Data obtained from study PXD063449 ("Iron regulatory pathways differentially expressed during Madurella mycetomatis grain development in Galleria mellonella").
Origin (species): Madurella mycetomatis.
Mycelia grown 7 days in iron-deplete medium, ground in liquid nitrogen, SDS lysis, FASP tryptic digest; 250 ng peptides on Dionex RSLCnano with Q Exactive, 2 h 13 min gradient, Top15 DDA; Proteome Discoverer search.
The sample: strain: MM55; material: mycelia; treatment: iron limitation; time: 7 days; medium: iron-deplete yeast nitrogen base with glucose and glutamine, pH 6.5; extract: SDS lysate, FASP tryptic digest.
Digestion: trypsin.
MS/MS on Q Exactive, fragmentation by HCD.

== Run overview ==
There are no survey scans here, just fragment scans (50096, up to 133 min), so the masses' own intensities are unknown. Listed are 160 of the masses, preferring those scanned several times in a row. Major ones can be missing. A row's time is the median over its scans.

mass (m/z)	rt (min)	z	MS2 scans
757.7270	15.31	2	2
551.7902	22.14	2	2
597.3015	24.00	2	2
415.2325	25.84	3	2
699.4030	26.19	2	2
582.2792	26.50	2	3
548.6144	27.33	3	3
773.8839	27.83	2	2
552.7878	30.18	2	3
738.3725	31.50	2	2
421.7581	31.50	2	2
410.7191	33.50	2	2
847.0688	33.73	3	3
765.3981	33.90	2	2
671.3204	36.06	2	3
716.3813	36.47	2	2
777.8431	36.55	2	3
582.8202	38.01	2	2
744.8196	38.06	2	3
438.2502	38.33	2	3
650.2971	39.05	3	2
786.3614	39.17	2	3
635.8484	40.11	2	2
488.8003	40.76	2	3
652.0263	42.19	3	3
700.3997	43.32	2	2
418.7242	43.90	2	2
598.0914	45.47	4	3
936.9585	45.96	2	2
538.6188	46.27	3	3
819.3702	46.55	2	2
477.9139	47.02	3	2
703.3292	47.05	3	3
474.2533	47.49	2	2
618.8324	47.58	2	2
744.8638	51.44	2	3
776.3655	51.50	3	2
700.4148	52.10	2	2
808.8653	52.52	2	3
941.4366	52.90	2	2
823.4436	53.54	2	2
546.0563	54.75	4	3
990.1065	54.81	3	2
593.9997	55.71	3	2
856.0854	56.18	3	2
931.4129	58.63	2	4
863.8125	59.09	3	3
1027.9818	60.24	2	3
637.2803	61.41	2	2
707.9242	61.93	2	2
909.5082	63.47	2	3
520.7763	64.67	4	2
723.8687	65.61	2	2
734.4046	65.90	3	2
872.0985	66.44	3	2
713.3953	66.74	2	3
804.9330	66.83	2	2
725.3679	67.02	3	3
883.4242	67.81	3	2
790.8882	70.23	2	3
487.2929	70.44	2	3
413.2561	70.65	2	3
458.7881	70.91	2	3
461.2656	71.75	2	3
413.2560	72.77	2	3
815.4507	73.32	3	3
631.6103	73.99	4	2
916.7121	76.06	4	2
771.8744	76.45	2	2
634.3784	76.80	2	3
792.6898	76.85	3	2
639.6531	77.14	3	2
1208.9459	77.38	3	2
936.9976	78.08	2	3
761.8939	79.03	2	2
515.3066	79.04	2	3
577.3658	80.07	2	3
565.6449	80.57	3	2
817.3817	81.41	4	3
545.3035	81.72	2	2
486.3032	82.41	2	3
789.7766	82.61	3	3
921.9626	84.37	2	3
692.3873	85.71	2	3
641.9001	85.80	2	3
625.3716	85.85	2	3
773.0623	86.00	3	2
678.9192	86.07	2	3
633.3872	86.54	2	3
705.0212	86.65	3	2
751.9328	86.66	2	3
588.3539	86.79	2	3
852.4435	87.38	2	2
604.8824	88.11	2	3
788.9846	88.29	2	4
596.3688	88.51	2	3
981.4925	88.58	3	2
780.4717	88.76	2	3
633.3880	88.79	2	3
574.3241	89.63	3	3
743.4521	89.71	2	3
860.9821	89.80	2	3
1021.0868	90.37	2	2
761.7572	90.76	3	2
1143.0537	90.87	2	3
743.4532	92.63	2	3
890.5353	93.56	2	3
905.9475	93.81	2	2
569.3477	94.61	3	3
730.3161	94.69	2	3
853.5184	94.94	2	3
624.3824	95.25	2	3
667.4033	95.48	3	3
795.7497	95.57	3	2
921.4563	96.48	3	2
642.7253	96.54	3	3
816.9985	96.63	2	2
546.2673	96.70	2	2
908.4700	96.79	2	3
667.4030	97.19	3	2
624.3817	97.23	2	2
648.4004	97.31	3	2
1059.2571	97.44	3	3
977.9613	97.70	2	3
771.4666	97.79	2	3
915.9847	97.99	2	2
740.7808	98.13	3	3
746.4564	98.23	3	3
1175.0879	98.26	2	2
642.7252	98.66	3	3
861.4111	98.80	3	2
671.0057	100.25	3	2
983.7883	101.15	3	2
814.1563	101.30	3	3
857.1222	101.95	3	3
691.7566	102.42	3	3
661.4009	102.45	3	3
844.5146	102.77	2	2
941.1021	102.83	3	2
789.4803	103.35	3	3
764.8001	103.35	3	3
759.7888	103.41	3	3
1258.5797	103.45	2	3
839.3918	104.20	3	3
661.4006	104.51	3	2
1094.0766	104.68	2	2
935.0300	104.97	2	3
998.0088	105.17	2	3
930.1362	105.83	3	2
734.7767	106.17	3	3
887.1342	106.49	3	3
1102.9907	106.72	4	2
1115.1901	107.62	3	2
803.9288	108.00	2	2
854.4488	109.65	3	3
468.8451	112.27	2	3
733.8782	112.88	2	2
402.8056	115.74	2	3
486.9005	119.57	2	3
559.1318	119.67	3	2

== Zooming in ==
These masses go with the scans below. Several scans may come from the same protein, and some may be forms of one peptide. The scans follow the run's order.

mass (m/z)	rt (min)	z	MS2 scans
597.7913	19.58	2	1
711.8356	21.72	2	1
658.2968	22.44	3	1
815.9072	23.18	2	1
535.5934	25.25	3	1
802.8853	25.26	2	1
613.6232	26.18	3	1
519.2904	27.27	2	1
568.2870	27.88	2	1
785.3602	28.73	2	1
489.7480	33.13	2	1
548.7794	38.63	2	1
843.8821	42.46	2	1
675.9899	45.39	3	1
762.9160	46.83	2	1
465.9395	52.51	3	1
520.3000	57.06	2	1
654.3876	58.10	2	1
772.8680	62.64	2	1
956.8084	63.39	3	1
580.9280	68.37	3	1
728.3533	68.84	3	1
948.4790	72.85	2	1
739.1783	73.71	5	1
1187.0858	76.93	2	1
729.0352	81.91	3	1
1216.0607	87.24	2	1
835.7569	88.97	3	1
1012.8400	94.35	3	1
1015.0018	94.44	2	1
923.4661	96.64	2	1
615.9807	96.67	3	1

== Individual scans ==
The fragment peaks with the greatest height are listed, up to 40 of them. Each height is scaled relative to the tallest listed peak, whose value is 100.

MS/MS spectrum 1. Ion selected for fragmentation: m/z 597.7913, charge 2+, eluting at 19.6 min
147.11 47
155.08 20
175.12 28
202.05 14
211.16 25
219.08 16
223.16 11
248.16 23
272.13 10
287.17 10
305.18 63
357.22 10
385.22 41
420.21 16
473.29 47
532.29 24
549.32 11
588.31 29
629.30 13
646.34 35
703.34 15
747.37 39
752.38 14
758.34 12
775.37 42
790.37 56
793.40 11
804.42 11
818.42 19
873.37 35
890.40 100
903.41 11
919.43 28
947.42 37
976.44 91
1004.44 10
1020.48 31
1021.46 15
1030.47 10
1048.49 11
Rank 1: RVEFNEDGTK
Confidence in the match: 0.99
Marked peaks: y1 = 147.11, y2 = 248.16, y3-H2O = 287.17, y3 = 305.18, a3 = 357.22, b3 = 385.22, y4 = 420.21, b4 = 532.29, b5-NH3 = 629.30, b5 = 646.34, a6 = 747.37, b6-NH3 = 758.34, b6 = 775.37, b7-NH3 = 873.37, b7 = 890.40, a8 = 919.43, b8 = 947.42
Probable second peptide in the scan: AM(+15.99)GESDDALNR (2+), giving y1 = 175.12, b2 = 219.08, y4 = 473.29, y5 = 588.31, y6 = 703.34, y7 = 790.37, y9 = 976.44

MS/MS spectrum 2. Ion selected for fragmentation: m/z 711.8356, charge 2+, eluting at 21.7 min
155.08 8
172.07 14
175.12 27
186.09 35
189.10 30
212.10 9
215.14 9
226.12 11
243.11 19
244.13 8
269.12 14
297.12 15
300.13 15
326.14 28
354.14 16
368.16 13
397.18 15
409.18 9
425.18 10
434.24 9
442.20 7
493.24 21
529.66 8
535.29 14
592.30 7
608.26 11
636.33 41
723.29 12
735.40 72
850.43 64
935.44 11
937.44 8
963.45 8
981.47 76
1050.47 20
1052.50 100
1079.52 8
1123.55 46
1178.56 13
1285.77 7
Rank 1: GGGQAAMDVTTTSAR
Confidence in the match: 0.99
Marked peaks: b3 = 172.07, y1 = 175.12, int. GQ = 186.09, int. GGQ = 243.11, b4 = 300.13, b5-NH3 = 354.14, b6-NH3 = 425.18, y4 = 434.24, b6 = 442.20, y5 = 535.29, y6 = 636.33, y7 = 735.40, y8 = 850.43, y9-H2O = 963.45, y9 = 981.47, y10 = 1052.50, y11 = 1123.55

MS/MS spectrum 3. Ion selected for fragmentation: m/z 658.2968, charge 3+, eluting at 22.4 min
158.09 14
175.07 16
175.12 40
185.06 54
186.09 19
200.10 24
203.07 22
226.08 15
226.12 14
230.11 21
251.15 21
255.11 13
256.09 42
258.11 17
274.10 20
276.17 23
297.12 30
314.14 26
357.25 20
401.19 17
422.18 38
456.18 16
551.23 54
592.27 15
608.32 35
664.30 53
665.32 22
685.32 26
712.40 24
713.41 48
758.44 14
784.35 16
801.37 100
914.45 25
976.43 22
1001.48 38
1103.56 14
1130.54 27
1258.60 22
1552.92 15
Rank 1: DSAQNAQEQSIHIESC(+57.02)R
Confidence in the match: 0.99
Marked peaks: y1-NH3 = 158.09, a2 = 175.07, y1 = 175.12, b2-H2O = 185.06, int. NA = 186.09, int. AQ = 200.10, b2 = 203.07, int. QE-CO = 230.11, int. IH = 251.15, b3-H2O = 256.09, int. QE = 258.11, b3 = 274.10, int. AQN = 314.14, y6²⁺ = 401.19, y3 = 422.18, y4 = 551.23, y5 = 664.30, y11-NH3²⁺ = 685.32, y6-NH3 = 784.35, y6 = 801.37, y7 = 914.45, y8 = 1001.48, y10 = 1258.60

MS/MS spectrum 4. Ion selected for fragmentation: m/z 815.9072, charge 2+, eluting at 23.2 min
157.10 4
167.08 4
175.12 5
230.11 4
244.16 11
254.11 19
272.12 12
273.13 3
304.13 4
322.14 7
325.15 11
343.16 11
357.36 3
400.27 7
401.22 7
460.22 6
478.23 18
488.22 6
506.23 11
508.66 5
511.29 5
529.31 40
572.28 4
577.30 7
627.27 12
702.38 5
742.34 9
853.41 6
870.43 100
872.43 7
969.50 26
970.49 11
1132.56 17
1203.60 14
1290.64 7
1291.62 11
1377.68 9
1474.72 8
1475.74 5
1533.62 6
Rank 1: GVPSSAYVPEDERPK
Confidence in the match: 0.99
Marked peaks: b2 = 157.10, y2 = 244.16, int. PSS-H2O = 254.11, int. PSS = 272.12, int. SAY-H2O = 304.13, int. SAY = 322.14, int. PSSA = 343.16, y3 = 400.27, int. PSSAY = 506.23, y4-H2O = 511.29, y4 = 529.31, int. PEDER = 627.27, y7-NH3 = 853.41, y7 = 870.43, y8 = 969.50, y9 = 1132.56, y10 = 1203.60, y11 = 1290.64, y12 = 1377.68, y13 = 1474.72

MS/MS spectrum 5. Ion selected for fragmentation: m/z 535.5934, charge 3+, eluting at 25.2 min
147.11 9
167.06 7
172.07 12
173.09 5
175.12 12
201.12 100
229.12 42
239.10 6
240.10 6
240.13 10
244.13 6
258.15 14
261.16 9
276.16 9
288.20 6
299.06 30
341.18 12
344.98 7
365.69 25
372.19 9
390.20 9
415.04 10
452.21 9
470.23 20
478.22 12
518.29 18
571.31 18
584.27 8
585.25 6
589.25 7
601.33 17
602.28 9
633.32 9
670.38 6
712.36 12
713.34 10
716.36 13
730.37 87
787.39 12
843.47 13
Rank 1: DIKVDVEAEQSDEK
Confidence in the match: 0.90
Marked peaks: y1 = 147.11, a2 = 201.12, b2 = 229.12, y2-H2O = 258.15, y2 = 276.16, y4 = 478.22, b5 = 571.31, y5-NH3 = 589.25, b6 = 670.38

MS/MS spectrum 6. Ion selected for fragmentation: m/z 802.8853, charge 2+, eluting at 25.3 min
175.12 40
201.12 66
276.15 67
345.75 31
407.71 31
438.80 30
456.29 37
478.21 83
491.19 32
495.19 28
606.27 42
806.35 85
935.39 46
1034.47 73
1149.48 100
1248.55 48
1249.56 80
Rank 1: DIKVDVEAEQSDEK
Confidence in the match: 0.99
Marked peaks: a2 = 201.12, y2 = 276.15, b4 = 456.29, y4 = 478.21, y5 = 606.27, y7 = 806.35, y8 = 935.39, y9 = 1034.47, y10 = 1149.48, y11 = 1248.55

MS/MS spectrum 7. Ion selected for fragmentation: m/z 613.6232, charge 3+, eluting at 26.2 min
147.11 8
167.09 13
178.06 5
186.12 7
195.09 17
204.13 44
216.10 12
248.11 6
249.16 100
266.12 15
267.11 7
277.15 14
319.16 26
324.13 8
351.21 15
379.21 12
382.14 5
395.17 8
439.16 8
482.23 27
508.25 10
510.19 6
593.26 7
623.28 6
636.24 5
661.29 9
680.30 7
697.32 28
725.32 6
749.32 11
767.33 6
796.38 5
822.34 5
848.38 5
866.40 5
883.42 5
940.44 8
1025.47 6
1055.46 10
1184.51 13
Rank 1: YIIAGHEDGSVSQYDGK
Confidence in the match: 0.99
Marked peaks: y1 = 147.11, int. GH-CO = 167.09, y2-H2O = 186.12, int. GH = 195.09, y2 = 204.13, int. SQ = 216.10, a2 = 249.16, int. AGH = 266.12, int. HE = 267.11, b2 = 277.15, y3 = 319.16, int. GHE = 324.13, int. IAGH = 379.21, int. HED = 382.14, int. AGHE = 395.17, int. GHED = 439.16, y4 = 482.23, y5-NH3 = 593.26, y12²⁺ = 661.29, y6 = 697.32, y14²⁺ = 725.32, y7 = 796.38, y8 = 883.42, y9 = 940.44, b10-H2O = 1025.47, y10 = 1055.46, y11 = 1184.51

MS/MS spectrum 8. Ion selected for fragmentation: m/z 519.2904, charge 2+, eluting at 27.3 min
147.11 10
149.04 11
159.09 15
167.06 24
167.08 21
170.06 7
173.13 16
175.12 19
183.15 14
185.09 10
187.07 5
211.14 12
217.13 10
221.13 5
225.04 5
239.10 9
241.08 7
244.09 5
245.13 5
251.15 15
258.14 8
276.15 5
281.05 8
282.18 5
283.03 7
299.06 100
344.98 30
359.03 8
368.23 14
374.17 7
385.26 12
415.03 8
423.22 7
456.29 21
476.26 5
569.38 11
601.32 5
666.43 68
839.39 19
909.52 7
Rank 1: GAGGEPIAPLR
Confidence in the match: 0.99
Marked peaks: y1 = 175.12, int. GGE = 244.09, int. PIA = 282.18, y3-NH3 = 368.23, y3 = 385.26, y4 = 456.29, y5 = 569.38, y6 = 666.43, y9 = 909.52

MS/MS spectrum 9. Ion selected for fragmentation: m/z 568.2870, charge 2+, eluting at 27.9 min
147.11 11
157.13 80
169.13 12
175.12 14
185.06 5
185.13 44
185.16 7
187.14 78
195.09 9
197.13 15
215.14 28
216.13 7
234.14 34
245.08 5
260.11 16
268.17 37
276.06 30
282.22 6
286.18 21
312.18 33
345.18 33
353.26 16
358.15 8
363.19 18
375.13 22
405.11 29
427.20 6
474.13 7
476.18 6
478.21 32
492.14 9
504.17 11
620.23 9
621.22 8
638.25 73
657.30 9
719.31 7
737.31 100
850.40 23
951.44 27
Rank 1: ALTIVC(+57.02)DESK
Confidence in the match: 0.99
Marked peaks: y1 = 147.11, a2 = 157.13, b2 = 185.13, int. LT-CO = 187.14, int. LT-H2O = 197.13, int. LT = 215.14, y2-H2O = 216.13, y2 = 234.14, int. DE = 245.08, int. VC(+57.02) = 260.11, b3-H2O = 268.17, int. C(+57.02)D = 276.06, b3 = 286.18, y3-H2O = 345.18, y3 = 363.19, int. VC(+57.02)D = 375.13, int. C(+57.02)DE = 405.11, y4 = 478.21, int. C(+57.02)DES = 492.14, int. VC(+57.02)DE = 504.17, y5-H2O = 620.23, y5-NH3 = 621.22, y5 = 638.25, y6-H2O = 719.31, y6 = 737.31, y7 = 850.40, y8 = 951.44

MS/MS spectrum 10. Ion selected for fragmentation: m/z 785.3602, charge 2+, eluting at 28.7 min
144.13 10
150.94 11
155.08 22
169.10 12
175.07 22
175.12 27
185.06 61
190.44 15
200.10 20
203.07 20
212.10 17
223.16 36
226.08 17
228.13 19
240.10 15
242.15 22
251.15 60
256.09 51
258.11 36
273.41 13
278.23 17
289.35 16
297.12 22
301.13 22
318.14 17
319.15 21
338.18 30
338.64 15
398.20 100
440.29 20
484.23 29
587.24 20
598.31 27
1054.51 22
Relative to scan 3, this peptide measures about 403.16 Da lighter. Shared peaks include scan 3's b2. Moved by the same mass: scan 3's y6 to 398.20 (y3 here), y8 to 598.31 (y5 here).
Rank 1: DSAQNAQEQSIHIE
Confidence in the match: 0.90
Marked peaks: a2 = 175.07, b2-H2O = 185.06, b2 = 203.07, b3-H2O = 256.09, int. SIH = 338.18, y3 = 398.20, b6 = 587.24, y5 = 598.31, y9 = 1054.51

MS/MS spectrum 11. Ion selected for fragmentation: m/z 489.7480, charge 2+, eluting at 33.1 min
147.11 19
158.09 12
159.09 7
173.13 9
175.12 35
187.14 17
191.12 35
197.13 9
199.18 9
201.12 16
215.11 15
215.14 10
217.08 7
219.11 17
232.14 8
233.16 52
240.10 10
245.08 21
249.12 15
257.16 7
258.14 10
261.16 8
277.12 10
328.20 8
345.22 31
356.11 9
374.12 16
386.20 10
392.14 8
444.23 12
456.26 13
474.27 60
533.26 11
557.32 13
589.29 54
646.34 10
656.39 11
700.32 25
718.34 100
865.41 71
Rank 1: IFEDEIGR
Confidence in the match: 0.99
Marked peaks: y1-NH3 = 158.09, y1 = 175.12, y2-NH3 = 215.11, int. ED-CO = 217.08, y2 = 232.14, a2 = 233.16, int. ED = 245.08, int. FE-CO = 249.12, b2 = 261.16, int. FE = 277.12, y3-NH3 = 328.20, y3 = 345.22, int. EDE-H2O = 356.11, int. EDE = 374.12, int. FED = 392.14, y4-H2O = 456.26, y4 = 474.27, y5 = 589.29, y6-H2O = 700.32, y6 = 718.34, y7 = 865.41

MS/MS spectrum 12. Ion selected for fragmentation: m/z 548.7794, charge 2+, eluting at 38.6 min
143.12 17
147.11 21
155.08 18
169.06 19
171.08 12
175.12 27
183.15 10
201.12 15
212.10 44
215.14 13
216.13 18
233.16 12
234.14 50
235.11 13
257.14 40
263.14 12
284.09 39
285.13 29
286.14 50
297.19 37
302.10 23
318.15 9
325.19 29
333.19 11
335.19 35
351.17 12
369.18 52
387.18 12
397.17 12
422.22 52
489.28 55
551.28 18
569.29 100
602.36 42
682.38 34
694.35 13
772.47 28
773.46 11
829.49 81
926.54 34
Rank 1: EGDLIFSTSK
Confidence in the match: 0.99
Marked peaks: y1 = 147.11, b2-H2O = 169.06, y2-H2O = 216.13, y2 = 234.14, b3-H2O = 284.09, int. GDL = 286.14, b3 = 302.10, y3 = 335.19, b4-H2O = 397.17, y4 = 422.22, y5-H2O = 551.28, y5 = 569.29, y6 = 682.38

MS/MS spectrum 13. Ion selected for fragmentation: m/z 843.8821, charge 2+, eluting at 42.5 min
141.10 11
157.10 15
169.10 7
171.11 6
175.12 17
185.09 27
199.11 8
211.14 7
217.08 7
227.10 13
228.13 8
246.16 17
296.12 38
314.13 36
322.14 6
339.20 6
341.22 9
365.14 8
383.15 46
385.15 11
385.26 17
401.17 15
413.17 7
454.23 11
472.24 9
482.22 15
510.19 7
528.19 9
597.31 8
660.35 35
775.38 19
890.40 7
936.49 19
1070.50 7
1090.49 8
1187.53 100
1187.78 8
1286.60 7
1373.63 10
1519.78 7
Rank 1: SPESVPAEDDVWEAR
Confidence in the match: 0.99
Marked peaks: int. PA-CO = 141.10, a2 = 157.10, int. PA = 169.10, y1 = 175.12, b2 = 185.09, int. PE-CO = 199.11, int. ES = 217.08, int. PE = 227.10, y2 = 246.16, b3-H2O = 296.12, b3 = 314.13, b4-H2O = 383.15, b4 = 401.17, int. PAED = 413.17, b5-H2O = 482.22, int. PAEDD = 528.19, y5 = 660.35, y6 = 775.38, y7 = 890.40, y9 = 1090.49, y10 = 1187.53, y11 = 1286.60, y12 = 1373.63

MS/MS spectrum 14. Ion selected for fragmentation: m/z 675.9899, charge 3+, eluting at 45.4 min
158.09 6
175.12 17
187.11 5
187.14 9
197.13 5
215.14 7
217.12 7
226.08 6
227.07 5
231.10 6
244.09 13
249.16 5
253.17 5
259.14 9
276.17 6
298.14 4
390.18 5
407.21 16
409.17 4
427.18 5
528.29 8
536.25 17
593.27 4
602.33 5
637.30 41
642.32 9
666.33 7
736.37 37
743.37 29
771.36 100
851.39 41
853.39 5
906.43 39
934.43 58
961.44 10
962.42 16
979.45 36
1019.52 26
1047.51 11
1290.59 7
Rank 1: LREEGGEYIQDVTEMTR
Confidence in the match: 0.99
Marked peaks: y1-NH3 = 158.09, y1 = 175.12, int. TE = 231.10, int. QD = 244.09, b2-NH3 = 253.17, y2-NH3 = 259.14, y2 = 276.17, y3-NH3 = 390.18, y3 = 407.21, y4 = 536.25, y5 = 637.30, b6 = 642.32, y6 = 736.37, a7 = 743.37, b7 = 771.36, y7 = 851.39, a8 = 906.43, b8 = 934.43, y8-H2O = 961.44, y8-NH3 = 962.42, y8 = 979.45, a9 = 1019.52, b9 = 1047.51, b11 = 1290.59

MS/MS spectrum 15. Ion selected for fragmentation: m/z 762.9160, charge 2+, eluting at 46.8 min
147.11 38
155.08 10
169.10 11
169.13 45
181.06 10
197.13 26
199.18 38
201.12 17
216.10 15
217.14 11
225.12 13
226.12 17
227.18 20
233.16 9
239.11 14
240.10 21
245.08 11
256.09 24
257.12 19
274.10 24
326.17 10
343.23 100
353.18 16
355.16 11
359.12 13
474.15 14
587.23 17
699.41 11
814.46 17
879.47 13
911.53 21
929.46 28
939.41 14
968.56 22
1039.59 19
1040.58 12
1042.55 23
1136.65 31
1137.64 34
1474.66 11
Rank 1: LLQQLDDENIPVK
Confidence in the match: 0.99
Marked peaks: y1 = 147.11, a2 = 199.18, b2 = 227.18, y3 = 343.23, int. DEN = 359.12, int. DDEN = 474.15, y6 = 699.41, y8 = 929.46, y9 = 1042.55

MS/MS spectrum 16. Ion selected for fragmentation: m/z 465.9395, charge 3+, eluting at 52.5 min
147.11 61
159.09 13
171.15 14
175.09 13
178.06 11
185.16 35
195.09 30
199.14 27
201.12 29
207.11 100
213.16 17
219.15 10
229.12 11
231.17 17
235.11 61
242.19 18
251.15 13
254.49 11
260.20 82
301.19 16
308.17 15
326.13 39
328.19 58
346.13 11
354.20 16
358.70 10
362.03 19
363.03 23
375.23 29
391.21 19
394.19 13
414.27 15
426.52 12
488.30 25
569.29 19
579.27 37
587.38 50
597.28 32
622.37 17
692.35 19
Rank 1: MGHLGTIVVLDIK
Confidence in the match: 0.99
Marked peaks: y1 = 147.11, y2-H2O = 242.19, y2 = 260.20, int. GHL = 308.17, b3 = 326.13, int. VLD = 328.19, y3 = 375.23, y4 = 488.30, a6 = 569.29, b6-H2O = 579.27, y5 = 587.38, b6 = 597.28, b7-H2O = 692.35

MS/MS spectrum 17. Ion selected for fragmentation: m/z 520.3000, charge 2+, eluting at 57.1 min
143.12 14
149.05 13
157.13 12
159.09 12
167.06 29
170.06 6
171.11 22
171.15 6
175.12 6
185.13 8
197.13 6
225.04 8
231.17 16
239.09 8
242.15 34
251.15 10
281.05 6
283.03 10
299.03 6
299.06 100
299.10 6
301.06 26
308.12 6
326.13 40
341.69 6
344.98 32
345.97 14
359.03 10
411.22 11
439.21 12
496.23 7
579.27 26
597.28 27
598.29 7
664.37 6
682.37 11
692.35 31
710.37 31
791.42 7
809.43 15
Compared with scan 16, the neutral mass is about 356.21 Da lighter. Shared peaks include that scan's b3 and b6. Shifted by that mass: scan 16's y5 to 231.17 (y2 here).
Rank 1: MGHLGTIVVL
Confidence in the match: 0.99
Marked peaks: y2 = 231.17, b3-H2O = 308.12, b3 = 326.13, a4 = 411.22, b4 = 439.21, b5 = 496.23, b6-H2O = 579.27, b6 = 597.28, a7 = 682.37, b7-H2O = 692.35, b7 = 710.37, b8-H2O = 791.42, b8 = 809.43

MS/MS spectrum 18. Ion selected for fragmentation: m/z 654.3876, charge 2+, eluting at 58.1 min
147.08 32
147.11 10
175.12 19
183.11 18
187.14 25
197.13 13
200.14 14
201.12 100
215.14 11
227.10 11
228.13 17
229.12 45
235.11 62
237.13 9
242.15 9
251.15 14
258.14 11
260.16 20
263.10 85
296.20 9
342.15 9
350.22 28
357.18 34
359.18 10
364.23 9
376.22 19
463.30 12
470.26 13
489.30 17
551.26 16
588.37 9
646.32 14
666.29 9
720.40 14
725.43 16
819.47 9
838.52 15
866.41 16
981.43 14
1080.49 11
Rank 1: DLQILHVITQK
Confidence in the match: 0.99
Marked peaks: y1 = 147.11, a2 = 201.12, b2 = 229.12, y2-NH3 = 258.14, int. LHV = 350.22, b3 = 357.18, int. ILH = 364.23, y3 = 376.22, int. ILHV = 463.30, b4 = 470.26, y4 = 489.30, y5 = 588.37, b6 = 720.40, y6 = 725.43, b7 = 819.47, y7 = 838.52
Probable second peptide in the scan: DLVDTVDNFDR (2+), giving y1 = 175.12, y4 = 551.26, y5 = 666.29, y7 = 866.41, y8 = 981.43, y9 = 1080.49

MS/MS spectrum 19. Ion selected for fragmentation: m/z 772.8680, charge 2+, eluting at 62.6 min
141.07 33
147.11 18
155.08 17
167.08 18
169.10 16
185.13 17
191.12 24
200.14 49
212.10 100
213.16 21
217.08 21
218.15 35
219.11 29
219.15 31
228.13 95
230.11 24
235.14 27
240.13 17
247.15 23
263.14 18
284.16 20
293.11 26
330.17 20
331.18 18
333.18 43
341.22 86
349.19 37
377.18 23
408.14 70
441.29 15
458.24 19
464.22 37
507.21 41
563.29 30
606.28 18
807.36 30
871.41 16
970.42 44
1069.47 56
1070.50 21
Rank 1: GTAFVVYEDVMDAK
Confidence in the match: 0.99
Marked peaks: b2-H2O = 141.07, y1 = 147.11, y2-H2O = 200.14, b3-H2O = 212.10, y2 = 218.15, b3 = 230.11, y3 = 333.18, a4 = 349.19, b4 = 377.18, int. YED = 408.14, b5-H2O = 458.24, y4 = 464.22, int. VYED = 507.21, y5 = 563.29, y7 = 807.36, y8 = 970.42, y9 = 1069.47

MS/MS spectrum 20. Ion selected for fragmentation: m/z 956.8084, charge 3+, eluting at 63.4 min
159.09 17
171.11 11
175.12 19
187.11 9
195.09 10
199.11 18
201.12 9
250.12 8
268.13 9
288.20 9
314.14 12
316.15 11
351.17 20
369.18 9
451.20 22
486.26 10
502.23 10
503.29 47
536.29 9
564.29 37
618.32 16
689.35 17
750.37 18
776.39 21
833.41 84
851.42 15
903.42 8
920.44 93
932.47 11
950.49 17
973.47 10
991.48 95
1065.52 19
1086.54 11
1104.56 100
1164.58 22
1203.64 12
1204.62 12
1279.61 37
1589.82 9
Rank 1: GHQGAIWTVDVDPTSTVLASGSADNTIR
Confidence in the match: 0.99
Marked peaks: Imm-W = 159.09, int. PT-CO = 171.11, y1 = 175.12, b2 = 195.09, int. PT = 199.11, int. TV = 201.12, y2 = 288.20, int. DPT = 314.14, int. TVD = 316.15, b5 = 451.20, y4-NH3 = 486.26, int. WTVD = 502.23, y4 = 503.29, a6 = 536.29, b6 = 564.29, y5 = 618.32, y6 = 689.35, b7 = 750.37, y7 = 776.39, y8 = 833.41, b8 = 851.42, y9-NH3 = 903.42, y9 = 920.44, b9-H2O = 932.47, b9 = 950.49, y10-H2O = 973.47, y10 = 991.48, b10 = 1065.52, y11 = 1104.56, b11 = 1164.58, y12 = 1203.64, b12 = 1279.61, y16 = 1589.82

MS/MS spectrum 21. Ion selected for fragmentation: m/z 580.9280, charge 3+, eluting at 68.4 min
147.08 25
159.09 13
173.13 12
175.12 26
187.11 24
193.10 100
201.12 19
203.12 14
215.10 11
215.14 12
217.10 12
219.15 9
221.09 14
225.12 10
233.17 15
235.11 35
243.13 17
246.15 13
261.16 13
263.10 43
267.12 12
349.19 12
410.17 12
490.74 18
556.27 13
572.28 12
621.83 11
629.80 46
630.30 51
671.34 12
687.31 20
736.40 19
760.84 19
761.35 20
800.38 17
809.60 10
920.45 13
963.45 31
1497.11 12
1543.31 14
Rank 1: GYFDFMYEVERER
Confidence in the match: 0.99
Marked peaks: y1 = 175.12, a2 = 193.10, b2 = 221.09, int. FD-CO = 235.11, int. FD = 263.10, int. FDF = 410.17, y7²⁺ = 490.74, y8²⁺ = 556.27, y4-NH3 = 572.28, y9²⁺ = 629.80, y9²⁺ isotope = 630.30, y5-NH3 = 671.34, y10²⁺ = 687.31, y11²⁺ = 760.84, y11²⁺ isotope = 761.35, y6-NH3 = 800.38, y7-NH3 = 963.45

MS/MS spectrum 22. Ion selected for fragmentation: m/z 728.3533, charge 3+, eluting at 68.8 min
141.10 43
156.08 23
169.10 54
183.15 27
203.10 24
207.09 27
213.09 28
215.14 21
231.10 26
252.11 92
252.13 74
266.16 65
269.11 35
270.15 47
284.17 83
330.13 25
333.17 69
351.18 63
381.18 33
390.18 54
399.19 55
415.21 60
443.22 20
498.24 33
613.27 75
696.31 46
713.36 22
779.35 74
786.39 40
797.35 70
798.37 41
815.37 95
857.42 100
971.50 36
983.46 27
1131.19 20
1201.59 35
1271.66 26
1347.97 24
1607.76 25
Rank 1: HNVFDTTPATELAEELMHK
Confidence in the match: 0.99
Marked peaks: int. PA-CO = 141.10, int. PA = 169.10, int. TT = 203.10, int. TE-H2O = 213.09, int. TE = 231.10, b2 = 252.11, int. TPA-H2O = 252.13, y2-H2O = 266.16, int. MH = 269.11, int. TPA = 270.15, y2 = 284.17, int. AEE = 330.13, b3-H2O = 333.17, b3 = 351.18, int. PATE = 399.19, y3 = 415.21, b4 = 498.24, b5 = 613.27, b6-H2O = 696.31, y6 = 786.39, b7-H2O = 797.35, b7 = 815.37, y7 = 857.42, b9 = 983.46

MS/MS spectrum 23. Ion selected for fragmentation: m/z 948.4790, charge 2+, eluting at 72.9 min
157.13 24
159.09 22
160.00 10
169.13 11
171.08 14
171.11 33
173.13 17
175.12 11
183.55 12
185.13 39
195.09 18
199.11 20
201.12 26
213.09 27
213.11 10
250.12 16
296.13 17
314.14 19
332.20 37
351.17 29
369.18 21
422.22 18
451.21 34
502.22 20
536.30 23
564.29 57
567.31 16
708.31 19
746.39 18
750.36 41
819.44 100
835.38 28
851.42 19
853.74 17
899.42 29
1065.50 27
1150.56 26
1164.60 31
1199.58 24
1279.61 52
Relative to scan 20, the neutral mass is about 972.46 Da lighter. The peaks in common include scan 20's b2, b5, b6, b7, b8, b11 and b12.
Rank 1: GHQGAIWTVDVDPTSTVL
Confidence in the match: 0.90
Marked peaks: Imm-W = 159.09, b2 = 195.09, int. DPT-H2O = 296.13, int. DPT = 314.14, b5 = 451.21, a6 = 536.30, b6 = 564.29, b7 = 750.36, b8 = 851.42, b11 = 1164.60, b12 = 1279.61

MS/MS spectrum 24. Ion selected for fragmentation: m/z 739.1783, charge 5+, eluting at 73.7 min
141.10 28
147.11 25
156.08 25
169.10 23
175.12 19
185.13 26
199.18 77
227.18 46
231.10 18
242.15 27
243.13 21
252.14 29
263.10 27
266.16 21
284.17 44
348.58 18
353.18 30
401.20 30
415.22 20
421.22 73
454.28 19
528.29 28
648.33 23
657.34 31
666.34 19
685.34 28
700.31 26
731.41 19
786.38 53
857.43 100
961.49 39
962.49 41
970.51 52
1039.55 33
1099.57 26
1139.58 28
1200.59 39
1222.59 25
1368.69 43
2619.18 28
Rank 1: LLQQLDDENIPVKHNVFDTTPATELAEELMHK with an M+3 precursor
Confidence in the match: 0.85
Marked peaks: int. PA-CO = 141.10, y1 = 147.11, int. PA = 169.10, int. LA = 185.13, a2 = 199.18, b2 = 227.18, int. TE = 231.10, int. LQ = 242.15, int. EL = 243.13, int. FD = 263.10, y2-H2O = 266.16, y2 = 284.17, y3 = 415.22, y4 = 528.29, y5 = 657.34, y6 = 786.38, y7 = 857.43, y8 = 970.51, y9 = 1099.57, y10 = 1200.59, y12 = 1368.69

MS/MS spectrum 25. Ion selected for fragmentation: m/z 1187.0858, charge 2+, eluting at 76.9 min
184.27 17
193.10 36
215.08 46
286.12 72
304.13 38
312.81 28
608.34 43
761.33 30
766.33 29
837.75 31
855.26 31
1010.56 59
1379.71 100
Rank 1: MTALGYEIDPTSSGTLQNSLFK
Confidence in the match: 0.60
Marked peaks: b2-H2O = 215.08, b3-H2O = 286.12, b3 = 304.13, y5 = 608.34, b7 = 766.33, y13 = 1379.71

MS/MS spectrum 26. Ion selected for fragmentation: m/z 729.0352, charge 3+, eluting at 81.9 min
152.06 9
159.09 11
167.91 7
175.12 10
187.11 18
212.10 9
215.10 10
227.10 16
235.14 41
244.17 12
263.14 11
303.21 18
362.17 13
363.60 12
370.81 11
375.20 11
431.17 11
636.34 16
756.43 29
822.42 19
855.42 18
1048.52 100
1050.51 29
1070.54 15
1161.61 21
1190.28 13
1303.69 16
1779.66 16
Rank 1: VYESAFDVLIPEWGFEKR
Confidence in the match: 0.90
Marked peaks: Imm-W = 159.09, y1 = 175.12, int. DV-CO = 187.11, int. DV = 215.10, int. PE = 227.10, a2 = 235.14, b2 = 263.14, y2 = 303.21, int. FDV = 362.17, y5 = 636.34, y6 = 822.42, y8 = 1048.52, y9 = 1161.61

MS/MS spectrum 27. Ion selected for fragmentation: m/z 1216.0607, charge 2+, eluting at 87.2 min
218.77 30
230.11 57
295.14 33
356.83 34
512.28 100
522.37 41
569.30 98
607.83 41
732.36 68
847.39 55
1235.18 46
Rank 1: DTTQFLAEDLGMYVDYGPGPNK
Confidence in the match: 0.60
Marked peaks: y5 = 512.28, y6 = 569.30, y7 = 732.36, y8 = 847.39

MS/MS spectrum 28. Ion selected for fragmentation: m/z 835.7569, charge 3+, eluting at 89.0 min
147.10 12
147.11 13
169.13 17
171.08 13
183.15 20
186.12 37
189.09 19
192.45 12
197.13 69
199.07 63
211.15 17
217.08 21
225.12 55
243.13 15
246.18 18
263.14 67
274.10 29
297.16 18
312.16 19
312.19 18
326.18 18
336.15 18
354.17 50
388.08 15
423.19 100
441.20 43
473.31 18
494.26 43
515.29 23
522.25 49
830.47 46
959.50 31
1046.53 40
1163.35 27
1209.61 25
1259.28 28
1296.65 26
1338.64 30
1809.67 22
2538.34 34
Rank 1: (-17.03)-QLESVLSEGKIEYSEDLENLVK
Confidence in the match: 0.99
Marked peaks: y1 = 147.11, int. GK = 186.12, int. ES-CO = 189.09, a2 = 197.13, int. ES-H2O = 199.07, int. ES = 217.08, b2 = 225.12, int. LE = 243.13, y2 = 246.18, int. SEG = 274.10, a3 = 326.18, b3-H2O = 336.15, b3 = 354.17, b4-H2O = 423.19, b4 = 441.20, y4 = 473.31, b5-H2O = 522.25, y7 = 830.47, y8 = 959.50, y9 = 1046.53, y10 = 1209.61, b12 = 1296.65, y11 = 1338.64

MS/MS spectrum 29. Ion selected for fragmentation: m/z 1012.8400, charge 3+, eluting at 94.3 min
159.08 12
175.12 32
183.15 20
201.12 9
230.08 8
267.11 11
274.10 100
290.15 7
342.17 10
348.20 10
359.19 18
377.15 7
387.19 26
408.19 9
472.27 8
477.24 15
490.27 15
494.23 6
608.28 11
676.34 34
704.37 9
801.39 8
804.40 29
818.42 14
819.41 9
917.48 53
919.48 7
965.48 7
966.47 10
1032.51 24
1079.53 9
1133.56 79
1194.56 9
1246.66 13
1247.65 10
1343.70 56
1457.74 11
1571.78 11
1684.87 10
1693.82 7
Rank 1: TGDLIDNFPIHELNNPITDLQWSLDR
Confidence in the match: 0.99
Marked peaks: b2 = 159.08, y1 = 175.12, int. SL = 201.12, int. DN = 230.08, int. HE = 267.11, b3 = 274.10, y2 = 290.15, int. PIH = 348.20, a4 = 359.19, int. DNF = 377.15, b4 = 387.19, int. PIHE = 477.24, y4 = 490.27, int. HELN = 494.23, y5 = 676.34, int. PIHELN = 704.37, y6 = 804.40, y7 = 917.48, y8 = 1032.51, y9 = 1133.56, y11 = 1343.70, y12 = 1457.74, y13 = 1571.78, y14 = 1684.87, b15 = 1693.82

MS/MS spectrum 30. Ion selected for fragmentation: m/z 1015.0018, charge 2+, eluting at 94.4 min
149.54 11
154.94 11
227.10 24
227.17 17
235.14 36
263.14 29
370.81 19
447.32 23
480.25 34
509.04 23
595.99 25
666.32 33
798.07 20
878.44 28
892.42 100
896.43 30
Against scan 26, this peptide measures about 156.09 Da lighter. Shared peaks include that scan's b2. Shifted by that mass: that scan's y5 to 480.25 (y4 here), y6 to 666.32 (y5 here), y8 to 892.42 (y7 here).
Rank 1: VYESAFDVLIPEWGFEK
Confidence in the match: 0.90
Marked peaks: int. PE = 227.10, int. LI = 227.17, a2 = 235.14, b2 = 263.14, y4 = 480.25, y5 = 666.32, y7 = 892.42

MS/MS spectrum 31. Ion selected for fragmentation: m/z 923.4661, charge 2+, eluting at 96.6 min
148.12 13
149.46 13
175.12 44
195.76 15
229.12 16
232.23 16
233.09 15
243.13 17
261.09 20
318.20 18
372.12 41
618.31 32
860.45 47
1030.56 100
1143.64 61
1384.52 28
Rank 1: EMEVDVIGLLESDLQR
Confidence in the match: 0.90
Marked peaks: y1 = 175.12, int. EV = 229.12, int. LE = 243.13, b2 = 261.09, b3-H2O = 372.12, y5 = 618.31, y7 = 860.45, y9 = 1030.56, y10 = 1143.64

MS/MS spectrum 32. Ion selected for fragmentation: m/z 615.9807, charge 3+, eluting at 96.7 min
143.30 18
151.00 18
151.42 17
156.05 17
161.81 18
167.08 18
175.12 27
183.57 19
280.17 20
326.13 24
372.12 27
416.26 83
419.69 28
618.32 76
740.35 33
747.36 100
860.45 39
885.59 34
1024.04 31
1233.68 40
Same neutral mass as scan 31, at another charge and at about the same time. Recurring here: scan 31's y1, y5 and y7.
Rank 1: EMEVDVIGLLESDLQR
Confidence in the match: 0.90
Marked peaks: y1 = 175.12, b3-H2O = 372.12, y3 = 416.26, y5 = 618.32, y6 = 747.36, y7 = 860.45

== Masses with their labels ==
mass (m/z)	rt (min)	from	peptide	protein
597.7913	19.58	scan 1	RVEFNEDGTK	TIF34
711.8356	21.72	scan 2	GGGQAAMDVTTTSAR	TIF34
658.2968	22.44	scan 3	DSAQNAQEQSIHIESC(+57.02)R	Virulence protein SSD1 (A0A175W0S7)
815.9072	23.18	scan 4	GVPSSAYVPEDERPK	Virulence protein SSD1 (A0A175W0S7)
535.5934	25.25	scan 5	DIKVDVEAEQSDEK	TIF34
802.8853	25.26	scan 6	DIKVDVEAEQSDEK	TIF34
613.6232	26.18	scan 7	YIIAGHEDGSVSQYDGK	TIF34
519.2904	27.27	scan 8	GAGGEPIAPLR	Virulence protein SSD1 (A0A175W0S7)
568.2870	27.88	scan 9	ALTIVC(+57.02)DESK	TIF34
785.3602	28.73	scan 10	DSAQNAQEQSIHIE	Virulence protein SSD1 (A0A175W0S7)
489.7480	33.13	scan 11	IFEDEIGR	TIF34
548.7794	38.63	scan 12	EGDLIFSTSK	TIF34
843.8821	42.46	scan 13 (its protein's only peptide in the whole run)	SPESVPAEDDVWEAR	Transcriptional regulatory protein moc3 (A0A175WET2) (rests on one peptide)
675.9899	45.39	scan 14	LREEGGEYIQDVTEMTR	Virulence protein SSD1 (A0A175W0S7)
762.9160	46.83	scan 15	LLQQLDDENIPVK	Virulence protein SSD1 (A0A175W0S7)
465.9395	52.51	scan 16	MGHLGTIVVLDIK	TIF34
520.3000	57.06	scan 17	MGHLGTIVVL	TIF34
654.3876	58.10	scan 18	DLQILHVITQK	Virulence protein SSD1 (A0A175W0S7)
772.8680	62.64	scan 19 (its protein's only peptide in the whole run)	GTAFVVYEDVMDAK	Splicing factor 3B subunit 6-like protein (A0A175WAH8) (rests on one peptide)
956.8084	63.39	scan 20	GHQGAIWTVDVDPTSTVLASGSADNTIR	TIF34
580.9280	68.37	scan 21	GYFDFMYEVERER	TIF34
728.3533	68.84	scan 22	HNVFDTTPATELAEELMHK	Virulence protein SSD1 (A0A175W0S7)
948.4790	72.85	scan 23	GHQGAIWTVDVDPTSTVL	TIF34
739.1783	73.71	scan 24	LLQQLDDENIPVKHNVFDTTPATELAEELMHK with an M+3 precursor	Virulence protein SSD1 (A0A175W0S7)
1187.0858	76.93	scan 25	MTALGYEIDPTSSGTLQNSLFK (uncertain)	Virulence protein SSD1 (A0A175W0S7), if the peptide is right
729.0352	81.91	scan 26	VYESAFDVLIPEWGFEKR	Virulence protein SSD1 (A0A175W0S7)
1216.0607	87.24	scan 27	DTTQFLAEDLGMYVDYGPGPNK (uncertain)	Protein CWH43 (A0A175W108), if the peptide is right
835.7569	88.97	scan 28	(-17.03)-QLESVLSEGKIEYSEDLENLVK	Virulence protein SSD1 (A0A175W0S7)
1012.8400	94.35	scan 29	TGDLIDNFPIHELNNPITDLQWSLDR	TIF34
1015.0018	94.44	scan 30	VYESAFDVLIPEWGFEK	Virulence protein SSD1 (A0A175W0S7)
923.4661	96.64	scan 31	EMEVDVIGLLESDLQR	Protein CWH43 (A0A175W108)
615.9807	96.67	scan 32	EMEVDVIGLLESDLQR	Protein CWH43 (A0A175W108)

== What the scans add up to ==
- Scans 1, 2, 5, 6, 7, 9, 11, 12, 16, 17, 20, 21, 23 and 29: 13 peptides of Eukaryotic translation initiation factor 3 subunit I (TIF34, A0A175VYL3). These scans cover residues 21-30, 50-77, 98-107, 116-149, 161-203, 250-264, 276-283 and 320-332 of its 343 residues.
- Scans 3, 4, 8, 10, 14, 15, 18, 22, 24, 26, 28 and 30: 12 peptides of Virulence protein SSD1 (MMYC01_205746, A0A175W0S7). These scans cover residues 899-909, 916-958, 1078-1099, 1109-1125, 1147-1164, 1191-1205 and 1327-1343 of its 1369 residues. Scan 25 may belong here too.